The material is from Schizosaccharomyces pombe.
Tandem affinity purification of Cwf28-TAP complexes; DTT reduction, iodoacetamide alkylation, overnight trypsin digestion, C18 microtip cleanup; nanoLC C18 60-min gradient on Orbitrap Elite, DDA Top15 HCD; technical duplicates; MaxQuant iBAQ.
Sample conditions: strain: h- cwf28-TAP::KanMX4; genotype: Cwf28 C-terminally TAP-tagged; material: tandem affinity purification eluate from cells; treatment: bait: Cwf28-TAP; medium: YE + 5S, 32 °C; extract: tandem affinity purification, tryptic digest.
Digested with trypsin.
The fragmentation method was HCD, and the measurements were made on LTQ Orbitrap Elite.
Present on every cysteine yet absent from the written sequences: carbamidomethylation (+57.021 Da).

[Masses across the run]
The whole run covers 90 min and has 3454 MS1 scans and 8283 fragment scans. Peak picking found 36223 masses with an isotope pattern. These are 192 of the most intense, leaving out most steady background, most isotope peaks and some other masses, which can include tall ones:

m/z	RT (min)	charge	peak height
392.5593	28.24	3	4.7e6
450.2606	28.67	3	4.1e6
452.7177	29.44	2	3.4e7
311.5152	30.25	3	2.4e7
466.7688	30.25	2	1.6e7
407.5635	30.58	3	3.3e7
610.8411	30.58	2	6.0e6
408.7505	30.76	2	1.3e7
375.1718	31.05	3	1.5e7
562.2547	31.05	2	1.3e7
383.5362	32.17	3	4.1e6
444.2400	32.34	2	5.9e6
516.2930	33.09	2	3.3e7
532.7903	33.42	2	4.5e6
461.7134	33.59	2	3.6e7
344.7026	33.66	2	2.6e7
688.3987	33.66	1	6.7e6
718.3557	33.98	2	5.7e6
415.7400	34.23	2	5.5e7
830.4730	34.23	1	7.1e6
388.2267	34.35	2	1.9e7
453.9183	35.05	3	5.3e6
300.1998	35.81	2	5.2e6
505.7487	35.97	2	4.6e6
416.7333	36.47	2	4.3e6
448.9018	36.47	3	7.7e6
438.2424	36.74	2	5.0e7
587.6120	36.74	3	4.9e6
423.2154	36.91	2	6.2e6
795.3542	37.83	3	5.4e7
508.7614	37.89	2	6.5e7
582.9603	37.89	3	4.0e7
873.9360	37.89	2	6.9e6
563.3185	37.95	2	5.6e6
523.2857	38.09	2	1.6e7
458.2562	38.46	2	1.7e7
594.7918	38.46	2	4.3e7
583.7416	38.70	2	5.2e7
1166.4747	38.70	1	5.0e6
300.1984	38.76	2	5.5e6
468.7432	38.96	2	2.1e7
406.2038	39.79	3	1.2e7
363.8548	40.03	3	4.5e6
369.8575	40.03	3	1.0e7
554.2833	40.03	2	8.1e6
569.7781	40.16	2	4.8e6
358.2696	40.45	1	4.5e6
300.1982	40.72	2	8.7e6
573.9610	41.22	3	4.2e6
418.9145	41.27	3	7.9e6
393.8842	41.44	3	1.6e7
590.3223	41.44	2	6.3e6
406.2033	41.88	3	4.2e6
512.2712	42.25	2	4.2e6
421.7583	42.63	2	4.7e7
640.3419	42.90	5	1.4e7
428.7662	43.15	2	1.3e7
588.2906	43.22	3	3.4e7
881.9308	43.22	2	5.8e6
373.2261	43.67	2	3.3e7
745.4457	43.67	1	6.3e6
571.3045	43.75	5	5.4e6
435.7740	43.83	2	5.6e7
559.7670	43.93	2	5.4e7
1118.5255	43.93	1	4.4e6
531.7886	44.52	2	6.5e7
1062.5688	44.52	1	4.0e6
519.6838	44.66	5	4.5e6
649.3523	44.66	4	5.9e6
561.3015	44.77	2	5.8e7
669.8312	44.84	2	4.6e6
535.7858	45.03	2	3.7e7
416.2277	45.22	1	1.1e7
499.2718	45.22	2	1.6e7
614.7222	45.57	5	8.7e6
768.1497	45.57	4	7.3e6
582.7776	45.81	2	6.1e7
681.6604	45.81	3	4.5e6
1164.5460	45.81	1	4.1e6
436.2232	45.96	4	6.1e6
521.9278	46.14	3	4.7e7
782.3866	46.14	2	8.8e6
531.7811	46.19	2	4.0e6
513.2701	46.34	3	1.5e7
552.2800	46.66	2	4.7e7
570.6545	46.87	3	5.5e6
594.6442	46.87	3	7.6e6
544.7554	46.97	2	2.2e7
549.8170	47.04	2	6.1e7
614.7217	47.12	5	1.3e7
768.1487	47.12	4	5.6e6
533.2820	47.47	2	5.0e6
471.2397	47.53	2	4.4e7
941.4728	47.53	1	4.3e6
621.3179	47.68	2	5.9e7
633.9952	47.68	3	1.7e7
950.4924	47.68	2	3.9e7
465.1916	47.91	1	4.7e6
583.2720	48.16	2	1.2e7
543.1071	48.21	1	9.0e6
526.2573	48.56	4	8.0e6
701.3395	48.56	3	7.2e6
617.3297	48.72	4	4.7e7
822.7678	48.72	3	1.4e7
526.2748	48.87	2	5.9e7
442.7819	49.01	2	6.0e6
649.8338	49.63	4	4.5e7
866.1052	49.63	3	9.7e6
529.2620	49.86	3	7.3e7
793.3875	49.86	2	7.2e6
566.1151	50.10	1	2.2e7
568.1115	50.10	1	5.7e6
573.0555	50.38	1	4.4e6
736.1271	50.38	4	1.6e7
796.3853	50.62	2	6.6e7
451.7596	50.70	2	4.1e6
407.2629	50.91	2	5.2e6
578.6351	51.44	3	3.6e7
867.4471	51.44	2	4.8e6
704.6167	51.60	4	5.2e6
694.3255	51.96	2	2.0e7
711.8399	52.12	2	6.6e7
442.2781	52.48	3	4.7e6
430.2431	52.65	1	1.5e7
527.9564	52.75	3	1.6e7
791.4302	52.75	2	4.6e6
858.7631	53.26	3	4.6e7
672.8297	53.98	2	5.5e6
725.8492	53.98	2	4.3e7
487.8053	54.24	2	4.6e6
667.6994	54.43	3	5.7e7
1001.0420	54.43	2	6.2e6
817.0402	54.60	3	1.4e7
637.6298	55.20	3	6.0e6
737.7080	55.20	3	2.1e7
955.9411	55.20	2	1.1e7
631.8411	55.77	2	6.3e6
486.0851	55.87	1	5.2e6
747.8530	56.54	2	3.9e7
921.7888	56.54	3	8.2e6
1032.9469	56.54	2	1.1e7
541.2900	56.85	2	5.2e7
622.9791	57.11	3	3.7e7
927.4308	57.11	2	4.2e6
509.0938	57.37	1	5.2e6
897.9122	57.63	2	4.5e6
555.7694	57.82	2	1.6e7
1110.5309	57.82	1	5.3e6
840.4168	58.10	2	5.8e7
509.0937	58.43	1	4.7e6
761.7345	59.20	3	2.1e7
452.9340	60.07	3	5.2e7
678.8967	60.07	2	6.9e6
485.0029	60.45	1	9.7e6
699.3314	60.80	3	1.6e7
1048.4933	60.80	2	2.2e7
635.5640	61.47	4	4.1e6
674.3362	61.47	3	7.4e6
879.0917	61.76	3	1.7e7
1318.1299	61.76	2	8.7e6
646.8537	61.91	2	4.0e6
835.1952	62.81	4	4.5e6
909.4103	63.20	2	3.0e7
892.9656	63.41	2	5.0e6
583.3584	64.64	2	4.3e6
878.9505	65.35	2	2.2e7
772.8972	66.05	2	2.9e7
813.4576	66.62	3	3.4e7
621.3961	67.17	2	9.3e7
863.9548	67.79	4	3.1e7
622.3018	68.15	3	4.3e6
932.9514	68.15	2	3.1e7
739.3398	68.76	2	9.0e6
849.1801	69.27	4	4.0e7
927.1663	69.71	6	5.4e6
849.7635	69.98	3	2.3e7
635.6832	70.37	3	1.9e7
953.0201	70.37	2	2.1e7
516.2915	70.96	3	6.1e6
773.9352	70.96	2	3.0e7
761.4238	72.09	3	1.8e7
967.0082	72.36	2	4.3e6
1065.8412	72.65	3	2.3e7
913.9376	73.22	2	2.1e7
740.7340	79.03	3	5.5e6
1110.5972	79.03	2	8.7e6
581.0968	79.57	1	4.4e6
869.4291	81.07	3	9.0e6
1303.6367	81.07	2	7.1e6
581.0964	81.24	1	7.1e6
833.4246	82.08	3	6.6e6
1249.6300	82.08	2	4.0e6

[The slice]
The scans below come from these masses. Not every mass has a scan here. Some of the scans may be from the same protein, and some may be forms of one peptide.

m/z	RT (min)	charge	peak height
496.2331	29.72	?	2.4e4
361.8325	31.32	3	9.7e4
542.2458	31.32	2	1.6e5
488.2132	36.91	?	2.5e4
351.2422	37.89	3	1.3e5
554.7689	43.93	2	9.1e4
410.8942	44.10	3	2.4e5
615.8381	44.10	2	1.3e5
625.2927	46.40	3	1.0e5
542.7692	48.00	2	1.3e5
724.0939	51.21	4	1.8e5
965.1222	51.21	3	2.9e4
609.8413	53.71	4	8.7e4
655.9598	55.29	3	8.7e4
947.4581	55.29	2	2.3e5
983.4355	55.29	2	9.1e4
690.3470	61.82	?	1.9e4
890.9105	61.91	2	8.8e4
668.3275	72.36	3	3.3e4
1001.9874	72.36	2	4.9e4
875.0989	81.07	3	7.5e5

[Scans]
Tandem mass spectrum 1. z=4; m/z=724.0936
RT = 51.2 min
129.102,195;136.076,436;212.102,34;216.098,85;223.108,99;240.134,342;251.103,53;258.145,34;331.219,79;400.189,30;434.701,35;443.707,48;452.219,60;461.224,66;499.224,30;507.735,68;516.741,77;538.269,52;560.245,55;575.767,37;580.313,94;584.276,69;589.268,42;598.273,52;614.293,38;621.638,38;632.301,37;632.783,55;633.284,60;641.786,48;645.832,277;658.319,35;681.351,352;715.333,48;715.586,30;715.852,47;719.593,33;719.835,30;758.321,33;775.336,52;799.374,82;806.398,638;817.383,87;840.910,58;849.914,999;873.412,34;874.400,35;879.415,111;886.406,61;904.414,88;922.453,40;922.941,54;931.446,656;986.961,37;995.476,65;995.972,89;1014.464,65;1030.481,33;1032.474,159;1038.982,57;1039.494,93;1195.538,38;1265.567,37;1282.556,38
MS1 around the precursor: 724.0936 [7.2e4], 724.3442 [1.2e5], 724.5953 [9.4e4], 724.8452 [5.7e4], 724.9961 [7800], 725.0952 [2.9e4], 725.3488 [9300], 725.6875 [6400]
Best match: EKPNYGQSQYSYSAMSNLVTQADRR (0.90)
From: Pre-mRNA-splicing factor brr2 (brr2, Q9UT24)
Fragment ions:
136.08: Y immonium
212.10: int(PN)
216.10: int(QS)
223.11: int(YS-CO)
240.13: b2-H2O
251.10: int(YS)
258.15: b2
331.22: y2
400.19: b7-H2O^2
443.71: b8-H2O^2
452.22: b4-NH3
507.74: b9-H2O^2
516.74: b9^2
560.25: int(PNYGQ)
580.31: y10^2
589.27: b10-H2O^2
598.27: b10^2
614.29: b5-H2O
632.30: b5
632.78: b11-H2O^2
633.28: b11-H2O^2 isotope
641.79: b11^2
645.83: y11^2
681.35: y12^2
719.59: precursor-H2O^4
719.84: precursor-NH3^4
758.32: b13-NH3^2
799.37: b7-H2O
806.40: y14^2
817.38: b7
840.91: y15-H2O^2
849.91: y15^2
879.42: y23^3
886.41: b8-H2O
904.41: b8
922.94: y16-NH3^2
931.45: y16^2
986.96: y17-NH3^2
995.48: y17^2
995.97: y17^2 isotope
1014.46: b9-H2O
1030.48: y18-NH3^2
1032.47: b9
1038.98: y18^2
1195.54: b10

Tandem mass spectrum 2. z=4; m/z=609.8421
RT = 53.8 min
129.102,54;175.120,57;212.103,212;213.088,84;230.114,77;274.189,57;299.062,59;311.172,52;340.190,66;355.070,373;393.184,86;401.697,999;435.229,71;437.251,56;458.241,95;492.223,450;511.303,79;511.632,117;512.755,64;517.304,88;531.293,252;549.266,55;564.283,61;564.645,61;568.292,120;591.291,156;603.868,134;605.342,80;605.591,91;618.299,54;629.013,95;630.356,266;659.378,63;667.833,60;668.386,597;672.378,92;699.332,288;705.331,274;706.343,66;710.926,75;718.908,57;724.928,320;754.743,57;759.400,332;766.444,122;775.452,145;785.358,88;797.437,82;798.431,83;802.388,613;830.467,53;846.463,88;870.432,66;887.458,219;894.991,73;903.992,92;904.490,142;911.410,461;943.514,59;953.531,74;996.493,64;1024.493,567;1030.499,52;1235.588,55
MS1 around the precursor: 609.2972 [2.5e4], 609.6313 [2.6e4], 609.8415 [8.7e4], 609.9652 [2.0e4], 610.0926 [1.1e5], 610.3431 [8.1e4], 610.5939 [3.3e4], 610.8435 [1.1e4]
Best match: ARIEKPSTLPLELTQEVQEVR (0.90)
From: Pre-mRNA-splicing factor brr2 (brr2, Q9UT24)
Fragment ions:
175.12: y1
274.19: y2
340.19: int(PLE)
435.23: y7-H2O^2
517.30: b14^3
531.29: y4
603.87: b11^2
605.34: precursor-H2O^4
605.59: precursor-NH3^4
630.36: y5
659.38: b12-H2O^2
668.39: b12^2
724.93: b13^2
754.74: b20^3
759.40: y6
766.44: b14-H2O^2
775.45: b14^2
830.47: b15-H2O^2
870.43: y7-NH3
887.46: y7
894.99: b16-H2O^2
903.99: b16^2
904.49: b16^2 isotope
953.53: b17^2
Probably mixed in: VVTHMMPDLPNVGMER [z=3] - b4 437.25, y4 492.22, b5 568.29, y5 591.29, b6 699.33, y6 705.33, y7 802.39, b8 911.41, b9 1024.49, y9 1030.50, b11 1235.59

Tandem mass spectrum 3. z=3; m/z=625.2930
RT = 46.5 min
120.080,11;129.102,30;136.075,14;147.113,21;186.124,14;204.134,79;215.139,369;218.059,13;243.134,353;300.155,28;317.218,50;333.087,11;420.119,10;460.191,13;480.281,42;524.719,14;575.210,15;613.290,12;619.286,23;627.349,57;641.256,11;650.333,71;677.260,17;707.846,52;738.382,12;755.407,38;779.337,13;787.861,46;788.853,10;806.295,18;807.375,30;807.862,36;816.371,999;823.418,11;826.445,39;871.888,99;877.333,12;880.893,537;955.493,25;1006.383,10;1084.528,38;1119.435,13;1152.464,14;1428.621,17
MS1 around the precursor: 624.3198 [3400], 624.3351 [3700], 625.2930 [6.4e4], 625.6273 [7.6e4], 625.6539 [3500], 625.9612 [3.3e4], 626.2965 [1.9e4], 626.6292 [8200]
Best match: IEGCDSKEEAQFYLGK (0.99)
From: Large ribosomal subunit protein eL33B (rpl35a, Q9USG6) (or a close relative)
Fragment ions:
120.08: F immonium
129.10: y1-H2O
136.08: Y immonium
147.11: y1
186.12: y2-H2O
204.13: y2
215.14: a2
218.06: int(GC)
243.13: b2
300.16: b3
317.22: y3
333.09: int(GCD)
420.12: int(GCDS)
460.19: b4
480.28: y4
524.72: b9^2
575.21: b5
619.29: precursor-H2O^3
627.35: y5
650.33: y11^2
707.85: y12^2
738.38: y6-NH3
755.41: y6
787.86: y13^2
807.86: y14-NH3^2
816.37: y14^2
826.45: y7
871.89: y15-H2O^2
880.89: y15^2
955.49: y8
1084.53: y9

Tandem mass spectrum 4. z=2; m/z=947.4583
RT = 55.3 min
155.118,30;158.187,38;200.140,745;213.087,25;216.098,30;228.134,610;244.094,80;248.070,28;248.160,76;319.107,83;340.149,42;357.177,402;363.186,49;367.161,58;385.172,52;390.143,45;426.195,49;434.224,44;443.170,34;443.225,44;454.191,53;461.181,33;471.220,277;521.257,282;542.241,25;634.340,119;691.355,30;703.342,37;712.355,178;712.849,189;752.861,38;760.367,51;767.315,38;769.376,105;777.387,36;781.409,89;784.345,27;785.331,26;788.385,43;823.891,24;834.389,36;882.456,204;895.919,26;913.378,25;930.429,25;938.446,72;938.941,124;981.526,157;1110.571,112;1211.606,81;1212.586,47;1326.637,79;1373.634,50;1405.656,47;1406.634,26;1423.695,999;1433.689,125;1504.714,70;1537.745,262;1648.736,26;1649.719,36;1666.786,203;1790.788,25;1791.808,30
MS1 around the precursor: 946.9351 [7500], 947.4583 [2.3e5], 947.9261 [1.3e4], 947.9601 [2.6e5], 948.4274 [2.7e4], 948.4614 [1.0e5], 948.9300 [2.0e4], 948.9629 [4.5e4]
Best match: NIENPDTEVTFISADTK (0.99)
From: Pre-mRNA-splicing factor brr2 (brr2, Q9UT24)
Fragment ions:
200.14: a2
213.09: int(PD)
216.10: int(EN-CO)
228.13: b2
244.09: int(EN)
248.16: y2
340.15: b3-NH3
357.18: b3
363.19: y3
434.22: y4
443.23: a4
454.19: b4-NH3
471.22: b4
521.26: y5
634.34: y6
703.34: y13-H2O^2
712.36: y13^2
760.37: y14-H2O^2
767.32: b7-NH3
769.38: y14^2
781.41: y7
784.35: b7
882.46: y8
913.38: b8
938.45: precursor-H2O^2
938.94: precursor-NH3^2
981.53: y9
1110.57: y10
1211.61: y11
1326.64: y12
1423.70: y13
1537.75: y14
1666.79: y15

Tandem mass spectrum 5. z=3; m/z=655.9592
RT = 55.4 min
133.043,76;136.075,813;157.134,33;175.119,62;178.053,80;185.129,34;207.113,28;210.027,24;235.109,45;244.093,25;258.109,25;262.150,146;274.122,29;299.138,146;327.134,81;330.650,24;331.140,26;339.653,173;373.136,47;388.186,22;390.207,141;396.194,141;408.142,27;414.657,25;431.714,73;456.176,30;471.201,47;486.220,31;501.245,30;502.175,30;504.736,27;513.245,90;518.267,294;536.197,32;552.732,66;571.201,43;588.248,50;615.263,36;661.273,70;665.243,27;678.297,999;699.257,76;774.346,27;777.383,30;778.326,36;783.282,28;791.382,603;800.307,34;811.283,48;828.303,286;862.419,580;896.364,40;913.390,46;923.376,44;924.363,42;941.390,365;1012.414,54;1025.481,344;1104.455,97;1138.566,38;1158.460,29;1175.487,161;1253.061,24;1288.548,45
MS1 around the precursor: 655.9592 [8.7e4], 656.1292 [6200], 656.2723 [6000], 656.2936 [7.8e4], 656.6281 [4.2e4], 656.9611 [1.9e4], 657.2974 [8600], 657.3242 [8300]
Best match: YYEDQELYALCQQSR (0.99)
From: Pre-mRNA-splicing factor cwf11 (cwf11, O94508)
Fragment ions:
133.04: C(cam) immonium
136.08: Y immonium
157.13: int(AL-CO)
175.12: y1
185.13: int(AL)
207.11: int(YA-CO)
235.11: int(YA)
244.09: int(DQ)
258.11: int(QE)
262.15: y2
274.12: int(LC)
299.14: a2
327.13: b2
330.65: y5-H2O^2
331.14: y5-NH3^2
339.65: y5^2
373.14: int(EDQ)
390.21: y3
396.19: y6^2
408.14: int(YED)
431.71: y7^2
456.18: b3
486.22: int(DQEL)
501.25: y4-NH3
502.18: int(EDQE)
504.74: y8-NH3^2
513.25: y8^2
518.27: y4
536.20: int(YEDQ)
571.20: b4
661.27: y5-NH3
678.30: y5
699.26: b5
791.38: y6
800.31: a6
811.28: b6-NH3
828.30: b6
862.42: y7
913.39: a7
923.38: b7-H2O
924.36: b7-NH3
941.39: b7
1025.48: y8
1104.46: b8
1138.57: y9
1158.46: b9-NH3
1175.49: b9

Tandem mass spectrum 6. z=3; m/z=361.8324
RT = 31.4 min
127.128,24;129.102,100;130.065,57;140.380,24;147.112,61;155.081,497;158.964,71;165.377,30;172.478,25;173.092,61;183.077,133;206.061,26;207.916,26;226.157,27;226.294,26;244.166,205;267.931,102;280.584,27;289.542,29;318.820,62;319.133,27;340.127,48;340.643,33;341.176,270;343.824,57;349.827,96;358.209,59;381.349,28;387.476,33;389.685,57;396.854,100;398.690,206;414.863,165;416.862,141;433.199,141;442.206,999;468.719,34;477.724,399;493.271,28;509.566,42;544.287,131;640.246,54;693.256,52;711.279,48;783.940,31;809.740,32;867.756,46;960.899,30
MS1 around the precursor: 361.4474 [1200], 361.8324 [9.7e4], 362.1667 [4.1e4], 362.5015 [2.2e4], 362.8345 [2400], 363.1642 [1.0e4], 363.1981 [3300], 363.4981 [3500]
Best match: EASDHWNPK (0.99)
From: Pre-mRNA-splicing factor cwf11 (cwf11, O94508)
Fragment ions:
129.10: y1-H2O
147.11: y1
173.09: a2
183.08: b2-H2O
226.16: y2-H2O
244.17: y2
318.82: y8^3
340.13: int(SDH)
341.18: y5^2
358.21: y3
389.69: y6-H2O^2
398.69: y6^2
433.20: y7-H2O^2
442.21: y7^2
468.72: y8-H2O^2
477.72: y8^2
544.29: y4

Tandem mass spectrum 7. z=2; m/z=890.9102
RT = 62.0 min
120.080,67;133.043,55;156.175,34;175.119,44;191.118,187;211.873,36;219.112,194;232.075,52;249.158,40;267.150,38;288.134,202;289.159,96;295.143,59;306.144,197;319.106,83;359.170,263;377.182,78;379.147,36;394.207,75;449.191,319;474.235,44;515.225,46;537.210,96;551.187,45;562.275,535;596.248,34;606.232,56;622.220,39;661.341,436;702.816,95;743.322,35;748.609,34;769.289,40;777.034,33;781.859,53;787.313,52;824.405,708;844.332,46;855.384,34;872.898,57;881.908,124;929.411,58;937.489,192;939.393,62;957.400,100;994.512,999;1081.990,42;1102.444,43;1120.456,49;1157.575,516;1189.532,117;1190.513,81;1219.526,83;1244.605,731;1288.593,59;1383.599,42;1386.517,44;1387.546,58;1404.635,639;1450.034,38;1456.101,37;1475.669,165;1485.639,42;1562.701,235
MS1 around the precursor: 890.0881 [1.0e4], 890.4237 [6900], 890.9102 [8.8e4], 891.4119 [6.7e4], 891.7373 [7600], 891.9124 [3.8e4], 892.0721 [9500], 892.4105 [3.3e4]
Best match: AFSACSYGLYVLCNR (0.99)
From: Pre-mRNA-splicing factor cwf11 (cwf11, O94508)
Fragment ions:
120.08: F immonium
133.04: C(cam) immonium
175.12: y1
191.12: a2
219.11: b2
232.08: int(AC)
288.13: b3-H2O
289.16: y2
306.14: b3
319.11: int(SAC)
359.17: b4-H2O
377.18: b4
449.19: y3
537.21: b5
562.28: y4
606.23: b6-H2O
661.34: y5
702.82: y11^2
769.29: b7-H2O
781.86: y13^2
787.31: b7
824.41: y6
844.33: b8
855.38: y14^2
881.91: precursor-H2O^2
929.41: a9
937.49: y7
939.39: b9-H2O
957.40: b9
994.51: y8
1157.58: y9
1219.53: b11
1244.61: y10
1404.64: y11
1475.67: y12
1562.70: y13

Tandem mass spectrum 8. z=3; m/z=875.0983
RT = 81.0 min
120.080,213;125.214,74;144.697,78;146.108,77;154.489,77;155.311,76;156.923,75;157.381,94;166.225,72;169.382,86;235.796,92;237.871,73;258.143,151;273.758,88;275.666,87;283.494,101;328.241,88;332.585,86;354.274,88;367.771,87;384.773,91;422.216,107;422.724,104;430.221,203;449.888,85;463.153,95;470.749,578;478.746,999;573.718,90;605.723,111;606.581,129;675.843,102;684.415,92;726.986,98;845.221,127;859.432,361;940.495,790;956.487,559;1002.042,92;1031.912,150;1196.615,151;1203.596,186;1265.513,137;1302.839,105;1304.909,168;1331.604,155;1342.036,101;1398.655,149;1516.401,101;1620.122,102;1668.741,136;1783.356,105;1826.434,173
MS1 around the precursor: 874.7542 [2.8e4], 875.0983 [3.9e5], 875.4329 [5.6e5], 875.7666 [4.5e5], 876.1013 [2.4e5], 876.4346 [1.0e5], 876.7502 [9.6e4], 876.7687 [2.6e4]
Best match: unidentified

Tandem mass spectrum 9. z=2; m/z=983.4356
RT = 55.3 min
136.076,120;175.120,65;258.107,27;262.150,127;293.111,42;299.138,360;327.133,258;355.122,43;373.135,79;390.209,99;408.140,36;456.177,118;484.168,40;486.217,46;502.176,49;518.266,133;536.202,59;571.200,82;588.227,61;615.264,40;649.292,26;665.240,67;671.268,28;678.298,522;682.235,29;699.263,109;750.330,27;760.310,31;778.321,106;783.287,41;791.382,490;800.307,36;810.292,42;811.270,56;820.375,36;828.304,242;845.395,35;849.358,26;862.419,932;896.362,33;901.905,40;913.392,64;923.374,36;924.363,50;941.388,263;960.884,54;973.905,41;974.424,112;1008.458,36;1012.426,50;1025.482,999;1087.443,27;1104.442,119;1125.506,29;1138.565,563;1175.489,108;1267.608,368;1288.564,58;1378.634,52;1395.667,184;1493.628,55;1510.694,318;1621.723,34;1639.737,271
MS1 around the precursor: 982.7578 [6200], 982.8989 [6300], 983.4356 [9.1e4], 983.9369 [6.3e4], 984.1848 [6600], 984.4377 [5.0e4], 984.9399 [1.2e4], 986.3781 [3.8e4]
Same neutral mass as scan 5, in a different charge state and at about the same time. Shared peaks include that scan's y2, y3, y4, y5, y6, y7, y8 and y9.
Best match: YYEDQELYALCQQSR (0.99)
From: Pre-mRNA-splicing factor cwf11 (cwf11, O94508)
Fragment ions:
136.08: Y immonium
175.12: y1
258.11: int(QE)
262.15: y2
293.11: int(YE)
299.14: a2
327.13: b2
355.12: int(EDQ-H2O)
373.14: int(EDQ)
390.21: y3
408.14: int(YED)
456.18: b3
486.22: int(DQEL)
502.18: int(EDQE)
518.27: y4
536.20: int(YEDQ)
571.20: b4
671.27: a5
678.30: y5
682.24: b5-NH3
699.26: b5
791.38: y6
800.31: a6
810.29: b6-H2O
811.27: b6-NH3
820.38: y13^2
828.30: b6
845.40: y7-NH3
862.42: y7
901.91: y14^2
913.39: a7
923.37: b7-H2O
924.36: b7-NH3
941.39: b7
974.42: precursor-H2O^2
1008.46: y8-NH3
1025.48: y8
1104.44: b8
1138.57: y9
1175.49: b9
1267.61: y10
1288.56: b10
1378.63: y11-NH3
1395.67: y11
1510.69: y12
1621.72: y13-H2O
1639.74: y13

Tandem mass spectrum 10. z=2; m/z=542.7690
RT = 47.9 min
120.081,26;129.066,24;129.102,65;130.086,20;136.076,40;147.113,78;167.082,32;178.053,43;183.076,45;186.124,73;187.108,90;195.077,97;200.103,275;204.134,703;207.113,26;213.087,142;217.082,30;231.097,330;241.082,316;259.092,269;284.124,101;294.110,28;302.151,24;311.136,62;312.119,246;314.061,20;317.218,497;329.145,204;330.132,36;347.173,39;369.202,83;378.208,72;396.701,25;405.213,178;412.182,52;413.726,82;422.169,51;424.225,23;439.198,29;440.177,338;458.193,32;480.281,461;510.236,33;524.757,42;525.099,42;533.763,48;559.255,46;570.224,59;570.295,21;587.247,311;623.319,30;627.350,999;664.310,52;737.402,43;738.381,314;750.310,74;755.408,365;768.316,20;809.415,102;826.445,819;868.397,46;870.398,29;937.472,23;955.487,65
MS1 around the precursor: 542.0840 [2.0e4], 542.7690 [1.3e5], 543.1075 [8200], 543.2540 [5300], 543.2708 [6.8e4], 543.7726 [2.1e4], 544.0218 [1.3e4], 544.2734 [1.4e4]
Relative to scan 3, the neutral mass is about 789.33 Da lighter. Shared peaks include scan 3's y1, y2, y3, y4, y5, y6, y7 and y8.
Best match: EEAQFYLGK (0.99)
From: Large ribosomal subunit protein eL33B (rpl35a, Q9USG6) (or a close relative)
Fragment ions:
120.08: F immonium
129.10: y1-H2O
130.09: y1-NH3
136.08: Y immonium
147.11: y1
186.12: y2-H2O
187.11: y2-NH3
200.10: int(AQ)
204.13: y2
231.10: a2
241.08: b2-H2O
259.09: b2
311.14: int(EAQ-H2O)
312.12: b3-H2O
317.22: y3
329.15: int(EAQ)
330.13: b3
347.17: int(AQF)
378.21: y6^2
405.21: y7-NH3^2
413.73: y7^2
424.23: int(FYL)
439.20: int(QFY)
440.18: b4-H2O
480.28: y4
510.24: int(AQFY)
533.76: precursor-H2O^2
587.25: b5-H2O
627.35: y5
738.38: y6-NH3
750.31: b6-H2O
755.41: y6
768.32: b6
809.42: y7-NH3
826.45: y7
937.47: y8-H2O
955.49: y8

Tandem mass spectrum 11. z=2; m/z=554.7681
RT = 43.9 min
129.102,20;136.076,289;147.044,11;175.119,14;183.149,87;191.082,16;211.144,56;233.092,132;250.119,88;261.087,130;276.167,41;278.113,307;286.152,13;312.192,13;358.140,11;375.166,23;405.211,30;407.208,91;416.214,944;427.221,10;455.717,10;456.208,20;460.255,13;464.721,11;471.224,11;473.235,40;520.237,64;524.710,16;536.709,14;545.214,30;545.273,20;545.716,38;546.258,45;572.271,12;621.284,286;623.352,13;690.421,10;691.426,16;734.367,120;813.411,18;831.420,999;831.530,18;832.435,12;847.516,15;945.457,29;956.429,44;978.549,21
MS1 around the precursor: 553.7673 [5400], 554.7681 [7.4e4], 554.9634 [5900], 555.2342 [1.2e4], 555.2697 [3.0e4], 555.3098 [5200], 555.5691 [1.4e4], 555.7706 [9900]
Best match: YNPLTDETR (0.99)
From: Pre-mRNA-splicing factor brr2 (brr2, Q9UT24)
Fragment ions:
136.08: Y immonium
175.12: y1
183.15: int(PL-CO)
211.14: int(PL)
250.12: a2
261.09: b2-NH3
276.17: y2
278.11: b2
312.19: int(PLT)
358.14: b3-NH3
375.17: b3
405.21: y3
407.21: y7-H2O^2
416.21: y7^2
427.22: int(PLTD)
464.72: y8-NH3^2
471.22: b4-NH3
473.24: y8^2
520.24: y4
546.26: precursor-NH3^2
572.27: b5-NH3
621.28: y5
734.37: y6
813.41: y7-H2O
831.42: y7
945.46: y8

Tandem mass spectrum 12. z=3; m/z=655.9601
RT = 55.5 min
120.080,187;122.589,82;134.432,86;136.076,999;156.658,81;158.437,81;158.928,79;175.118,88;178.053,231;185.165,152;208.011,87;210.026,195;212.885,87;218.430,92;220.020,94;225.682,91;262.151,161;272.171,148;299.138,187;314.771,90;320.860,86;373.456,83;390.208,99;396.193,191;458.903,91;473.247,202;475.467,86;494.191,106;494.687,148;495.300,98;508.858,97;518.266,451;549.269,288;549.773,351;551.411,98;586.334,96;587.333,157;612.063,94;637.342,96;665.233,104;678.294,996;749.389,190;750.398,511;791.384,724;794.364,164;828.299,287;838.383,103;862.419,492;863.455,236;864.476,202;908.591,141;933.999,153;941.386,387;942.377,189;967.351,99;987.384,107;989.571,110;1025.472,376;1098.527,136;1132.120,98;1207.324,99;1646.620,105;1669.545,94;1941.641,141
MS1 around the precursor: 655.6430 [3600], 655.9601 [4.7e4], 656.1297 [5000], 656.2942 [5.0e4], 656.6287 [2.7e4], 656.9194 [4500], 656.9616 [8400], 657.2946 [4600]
Same neutral mass as scan 9, in a different charge state and at about the same time. Shared peaks include scan 9's y1, y2, y3, y4, y5, y6, y7 and y8.
Best match: YYEDQELYALCQQSR (0.99)
From: Pre-mRNA-splicing factor cwf11 (cwf11, O94508)
Fragment ions:
136.08: Y immonium
175.12: y1
262.15: y2
299.14: a2
390.21: y3
396.19: y6^2
518.27: y4
678.29: y5
791.38: y6
828.30: b6
862.42: y7
941.39: b7
1025.47: y8

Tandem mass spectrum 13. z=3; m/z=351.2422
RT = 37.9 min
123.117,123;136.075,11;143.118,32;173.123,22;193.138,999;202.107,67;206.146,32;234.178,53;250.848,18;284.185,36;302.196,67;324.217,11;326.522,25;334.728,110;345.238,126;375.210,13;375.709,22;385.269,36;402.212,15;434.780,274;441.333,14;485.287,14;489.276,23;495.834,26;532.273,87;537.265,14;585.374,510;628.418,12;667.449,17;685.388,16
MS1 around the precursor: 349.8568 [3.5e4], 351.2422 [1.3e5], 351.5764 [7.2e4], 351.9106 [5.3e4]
Best match: unassigned

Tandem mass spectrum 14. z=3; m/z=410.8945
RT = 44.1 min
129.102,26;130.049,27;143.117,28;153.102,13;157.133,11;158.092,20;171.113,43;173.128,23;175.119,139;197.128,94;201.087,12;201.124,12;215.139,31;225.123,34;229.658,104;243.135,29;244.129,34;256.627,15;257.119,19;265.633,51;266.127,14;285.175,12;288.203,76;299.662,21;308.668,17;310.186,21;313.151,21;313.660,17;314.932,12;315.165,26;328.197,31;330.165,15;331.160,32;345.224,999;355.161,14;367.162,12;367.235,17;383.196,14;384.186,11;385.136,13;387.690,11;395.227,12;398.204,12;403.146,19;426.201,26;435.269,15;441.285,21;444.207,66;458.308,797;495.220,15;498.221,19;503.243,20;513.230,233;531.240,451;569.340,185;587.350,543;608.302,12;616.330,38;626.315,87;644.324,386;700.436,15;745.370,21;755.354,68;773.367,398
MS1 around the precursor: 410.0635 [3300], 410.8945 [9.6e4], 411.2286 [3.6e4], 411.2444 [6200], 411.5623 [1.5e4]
Best match: KDAESLEIGIR (0.99)
From: Pre-mRNA-splicing factor brr2 (brr2, Q9UT24)
Fragment ions:
143.12: int(IG-CO)
158.09: y1-NH3
171.11: int(IG)
173.13: int(SL-CO)
175.12: y1
201.09: int(AE)
201.12: int(SL)
215.14: int(LE-CO)
225.12: int(LE-H2O)
229.66: y4^2
243.14: int(LE)
244.13: b2
257.12: b5-H2O^2
266.13: b5^2
285.18: y5-H2O^2
288.20: y2
313.66: b6-H2O^2
315.17: b3
328.20: y3-NH3
330.17: int(ESL)
345.22: y3
403.15: int(DAES)
426.20: b4-H2O
441.29: y4-NH3
444.21: b4
458.31: y4
503.24: a5
513.23: b5-H2O
531.24: b5
569.34: y5-H2O
587.35: y5
616.33: a6
626.32: b6-H2O
644.32: b6
700.44: y6
745.37: a7
755.35: b7-H2O
773.37: b7

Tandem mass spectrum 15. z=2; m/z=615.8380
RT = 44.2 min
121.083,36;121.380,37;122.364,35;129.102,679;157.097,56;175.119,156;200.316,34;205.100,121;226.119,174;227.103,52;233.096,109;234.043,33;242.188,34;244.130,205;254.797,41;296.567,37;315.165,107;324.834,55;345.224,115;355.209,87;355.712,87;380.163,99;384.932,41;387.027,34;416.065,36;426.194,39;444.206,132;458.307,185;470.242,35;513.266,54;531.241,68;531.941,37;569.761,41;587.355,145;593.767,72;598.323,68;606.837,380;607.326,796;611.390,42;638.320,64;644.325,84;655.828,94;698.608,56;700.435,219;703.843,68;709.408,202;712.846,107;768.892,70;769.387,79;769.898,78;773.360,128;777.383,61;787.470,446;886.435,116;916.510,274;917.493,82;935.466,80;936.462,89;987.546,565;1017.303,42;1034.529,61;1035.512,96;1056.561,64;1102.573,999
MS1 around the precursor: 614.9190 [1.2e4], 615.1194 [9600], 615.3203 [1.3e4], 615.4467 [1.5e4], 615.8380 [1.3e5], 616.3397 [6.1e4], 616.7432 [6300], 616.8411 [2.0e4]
Same neutral mass as scan 14, at another charge and at about the same time. The peaks in common include that scan's b5, b6, b7, y1, y3, y4, y5 and y6.
Best match: KDAESLEIGIR (0.99)
From: Pre-mRNA-splicing factor brr2 (brr2, Q9UT24)
Fragment ions:
175.12: y1
226.12: b2-H2O
227.10: b2-NH3
244.13: b2
315.17: b3
345.22: y3
426.19: b4-H2O
444.21: b4
458.31: y4
531.24: b5
587.36: y5
606.84: precursor-H2O^2
607.33: precursor-NH3^2
644.33: b6
700.44: y6
773.36: b7
787.47: y7
916.51: y8
987.55: y9
1056.56: b10
1102.57: y10

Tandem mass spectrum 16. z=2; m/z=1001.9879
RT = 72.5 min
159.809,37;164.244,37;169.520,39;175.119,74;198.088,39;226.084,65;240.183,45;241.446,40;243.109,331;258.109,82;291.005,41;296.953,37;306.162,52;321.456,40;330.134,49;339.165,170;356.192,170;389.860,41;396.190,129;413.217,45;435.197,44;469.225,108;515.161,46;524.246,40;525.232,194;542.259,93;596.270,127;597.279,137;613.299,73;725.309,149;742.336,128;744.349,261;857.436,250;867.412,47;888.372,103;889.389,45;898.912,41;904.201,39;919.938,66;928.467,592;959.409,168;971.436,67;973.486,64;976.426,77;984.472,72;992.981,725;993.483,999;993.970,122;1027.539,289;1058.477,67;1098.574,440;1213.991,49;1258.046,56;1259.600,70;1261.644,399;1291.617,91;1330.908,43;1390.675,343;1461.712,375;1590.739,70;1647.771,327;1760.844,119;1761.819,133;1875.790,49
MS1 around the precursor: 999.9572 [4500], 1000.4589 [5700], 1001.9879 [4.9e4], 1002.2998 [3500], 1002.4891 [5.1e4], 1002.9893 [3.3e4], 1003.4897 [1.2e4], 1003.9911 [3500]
Best match: QNLGEAEYAVALFQYMR (0.99)
From: Pre-mRNA-splicing factor cwf11 (cwf11, O94508)
Fragment ions:
175.12: y1
226.08: b2-NH3
243.11: b2
258.11: int(GEA)
306.16: y2
339.17: b3-NH3
356.19: b3
396.19: b4-NH3
413.22: b4
469.23: y3
524.25: b5-H2O
525.23: b5-NH3
542.26: b5
596.27: b6-NH3
597.28: y4
613.30: b6
725.31: b7-NH3
742.34: b7
744.35: y5
857.44: y6
888.37: b8-NH3
928.47: y7
959.41: b9-NH3
976.43: b9
992.98: precursor-H2O^2
993.48: precursor-NH3^2
1027.54: y8
1058.48: b10-NH3
1098.57: y9
1261.64: y10
1390.68: y11
1461.71: y12
1590.74: y13
1647.77: y14
1760.84: y15

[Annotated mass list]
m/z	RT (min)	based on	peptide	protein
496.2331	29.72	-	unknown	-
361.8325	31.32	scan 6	EASDHWNPK	cwf11
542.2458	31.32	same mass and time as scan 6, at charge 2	EASDHWNPK	cwf11
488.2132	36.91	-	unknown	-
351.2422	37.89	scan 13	unknown	-
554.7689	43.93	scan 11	YNPLTDETR	brr2
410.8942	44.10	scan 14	KDAESLEIGIR	brr2
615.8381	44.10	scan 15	KDAESLEIGIR	brr2
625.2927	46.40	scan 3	IEGCDSKEEAQFYLGK	rpl35a (or a close relative)
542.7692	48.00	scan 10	EEAQFYLGK	rpl35a (or a close relative)
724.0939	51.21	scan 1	EKPNYGQSQYSYSAMSNLVTQADRR	brr2
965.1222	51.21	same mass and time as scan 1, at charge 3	EKPNYGQSQYSYSAMSNLVTQADRR	brr2
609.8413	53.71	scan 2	ARIEKPSTLPLELTQEVQEVR	brr2
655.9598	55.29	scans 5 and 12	YYEDQELYALCQQSR	cwf11
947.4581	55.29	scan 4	NIENPDTEVTFISADTK	brr2
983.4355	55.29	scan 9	YYEDQELYALCQQSR	cwf11
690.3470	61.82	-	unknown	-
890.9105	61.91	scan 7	AFSACSYGLYVLCNR	cwf11
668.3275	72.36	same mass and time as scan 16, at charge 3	QNLGEAEYAVALFQYMR	cwf11
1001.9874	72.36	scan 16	QNLGEAEYAVALFQYMR	cwf11
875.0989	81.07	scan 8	unknown	-

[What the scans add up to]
- Scans 1, 2, 4, 11, 14 and 15: 5 peptides of Pre-mRNA-splicing factor brr2 (brr2, Q9UT24). These scans cover residues 21-45, 74-94, 98-108, 131-139 and 272-288 of its 2176 residues.
- Scans 3 and 10: 2 peptides of Large ribosomal subunit protein eL33B (rpl35a, Q9USG6). These scans cover residues 33-48 of its 108 residues. Each could also come from a close relative.
- Scans 5, 6, 7, 9, 12 and 16: 4 peptides of Pre-mRNA-splicing factor cwf11 (cwf11, O94508). These scans cover residues 936-950, 1108-1124, 1190-1198 and 1203-1217 of its 1284 residues.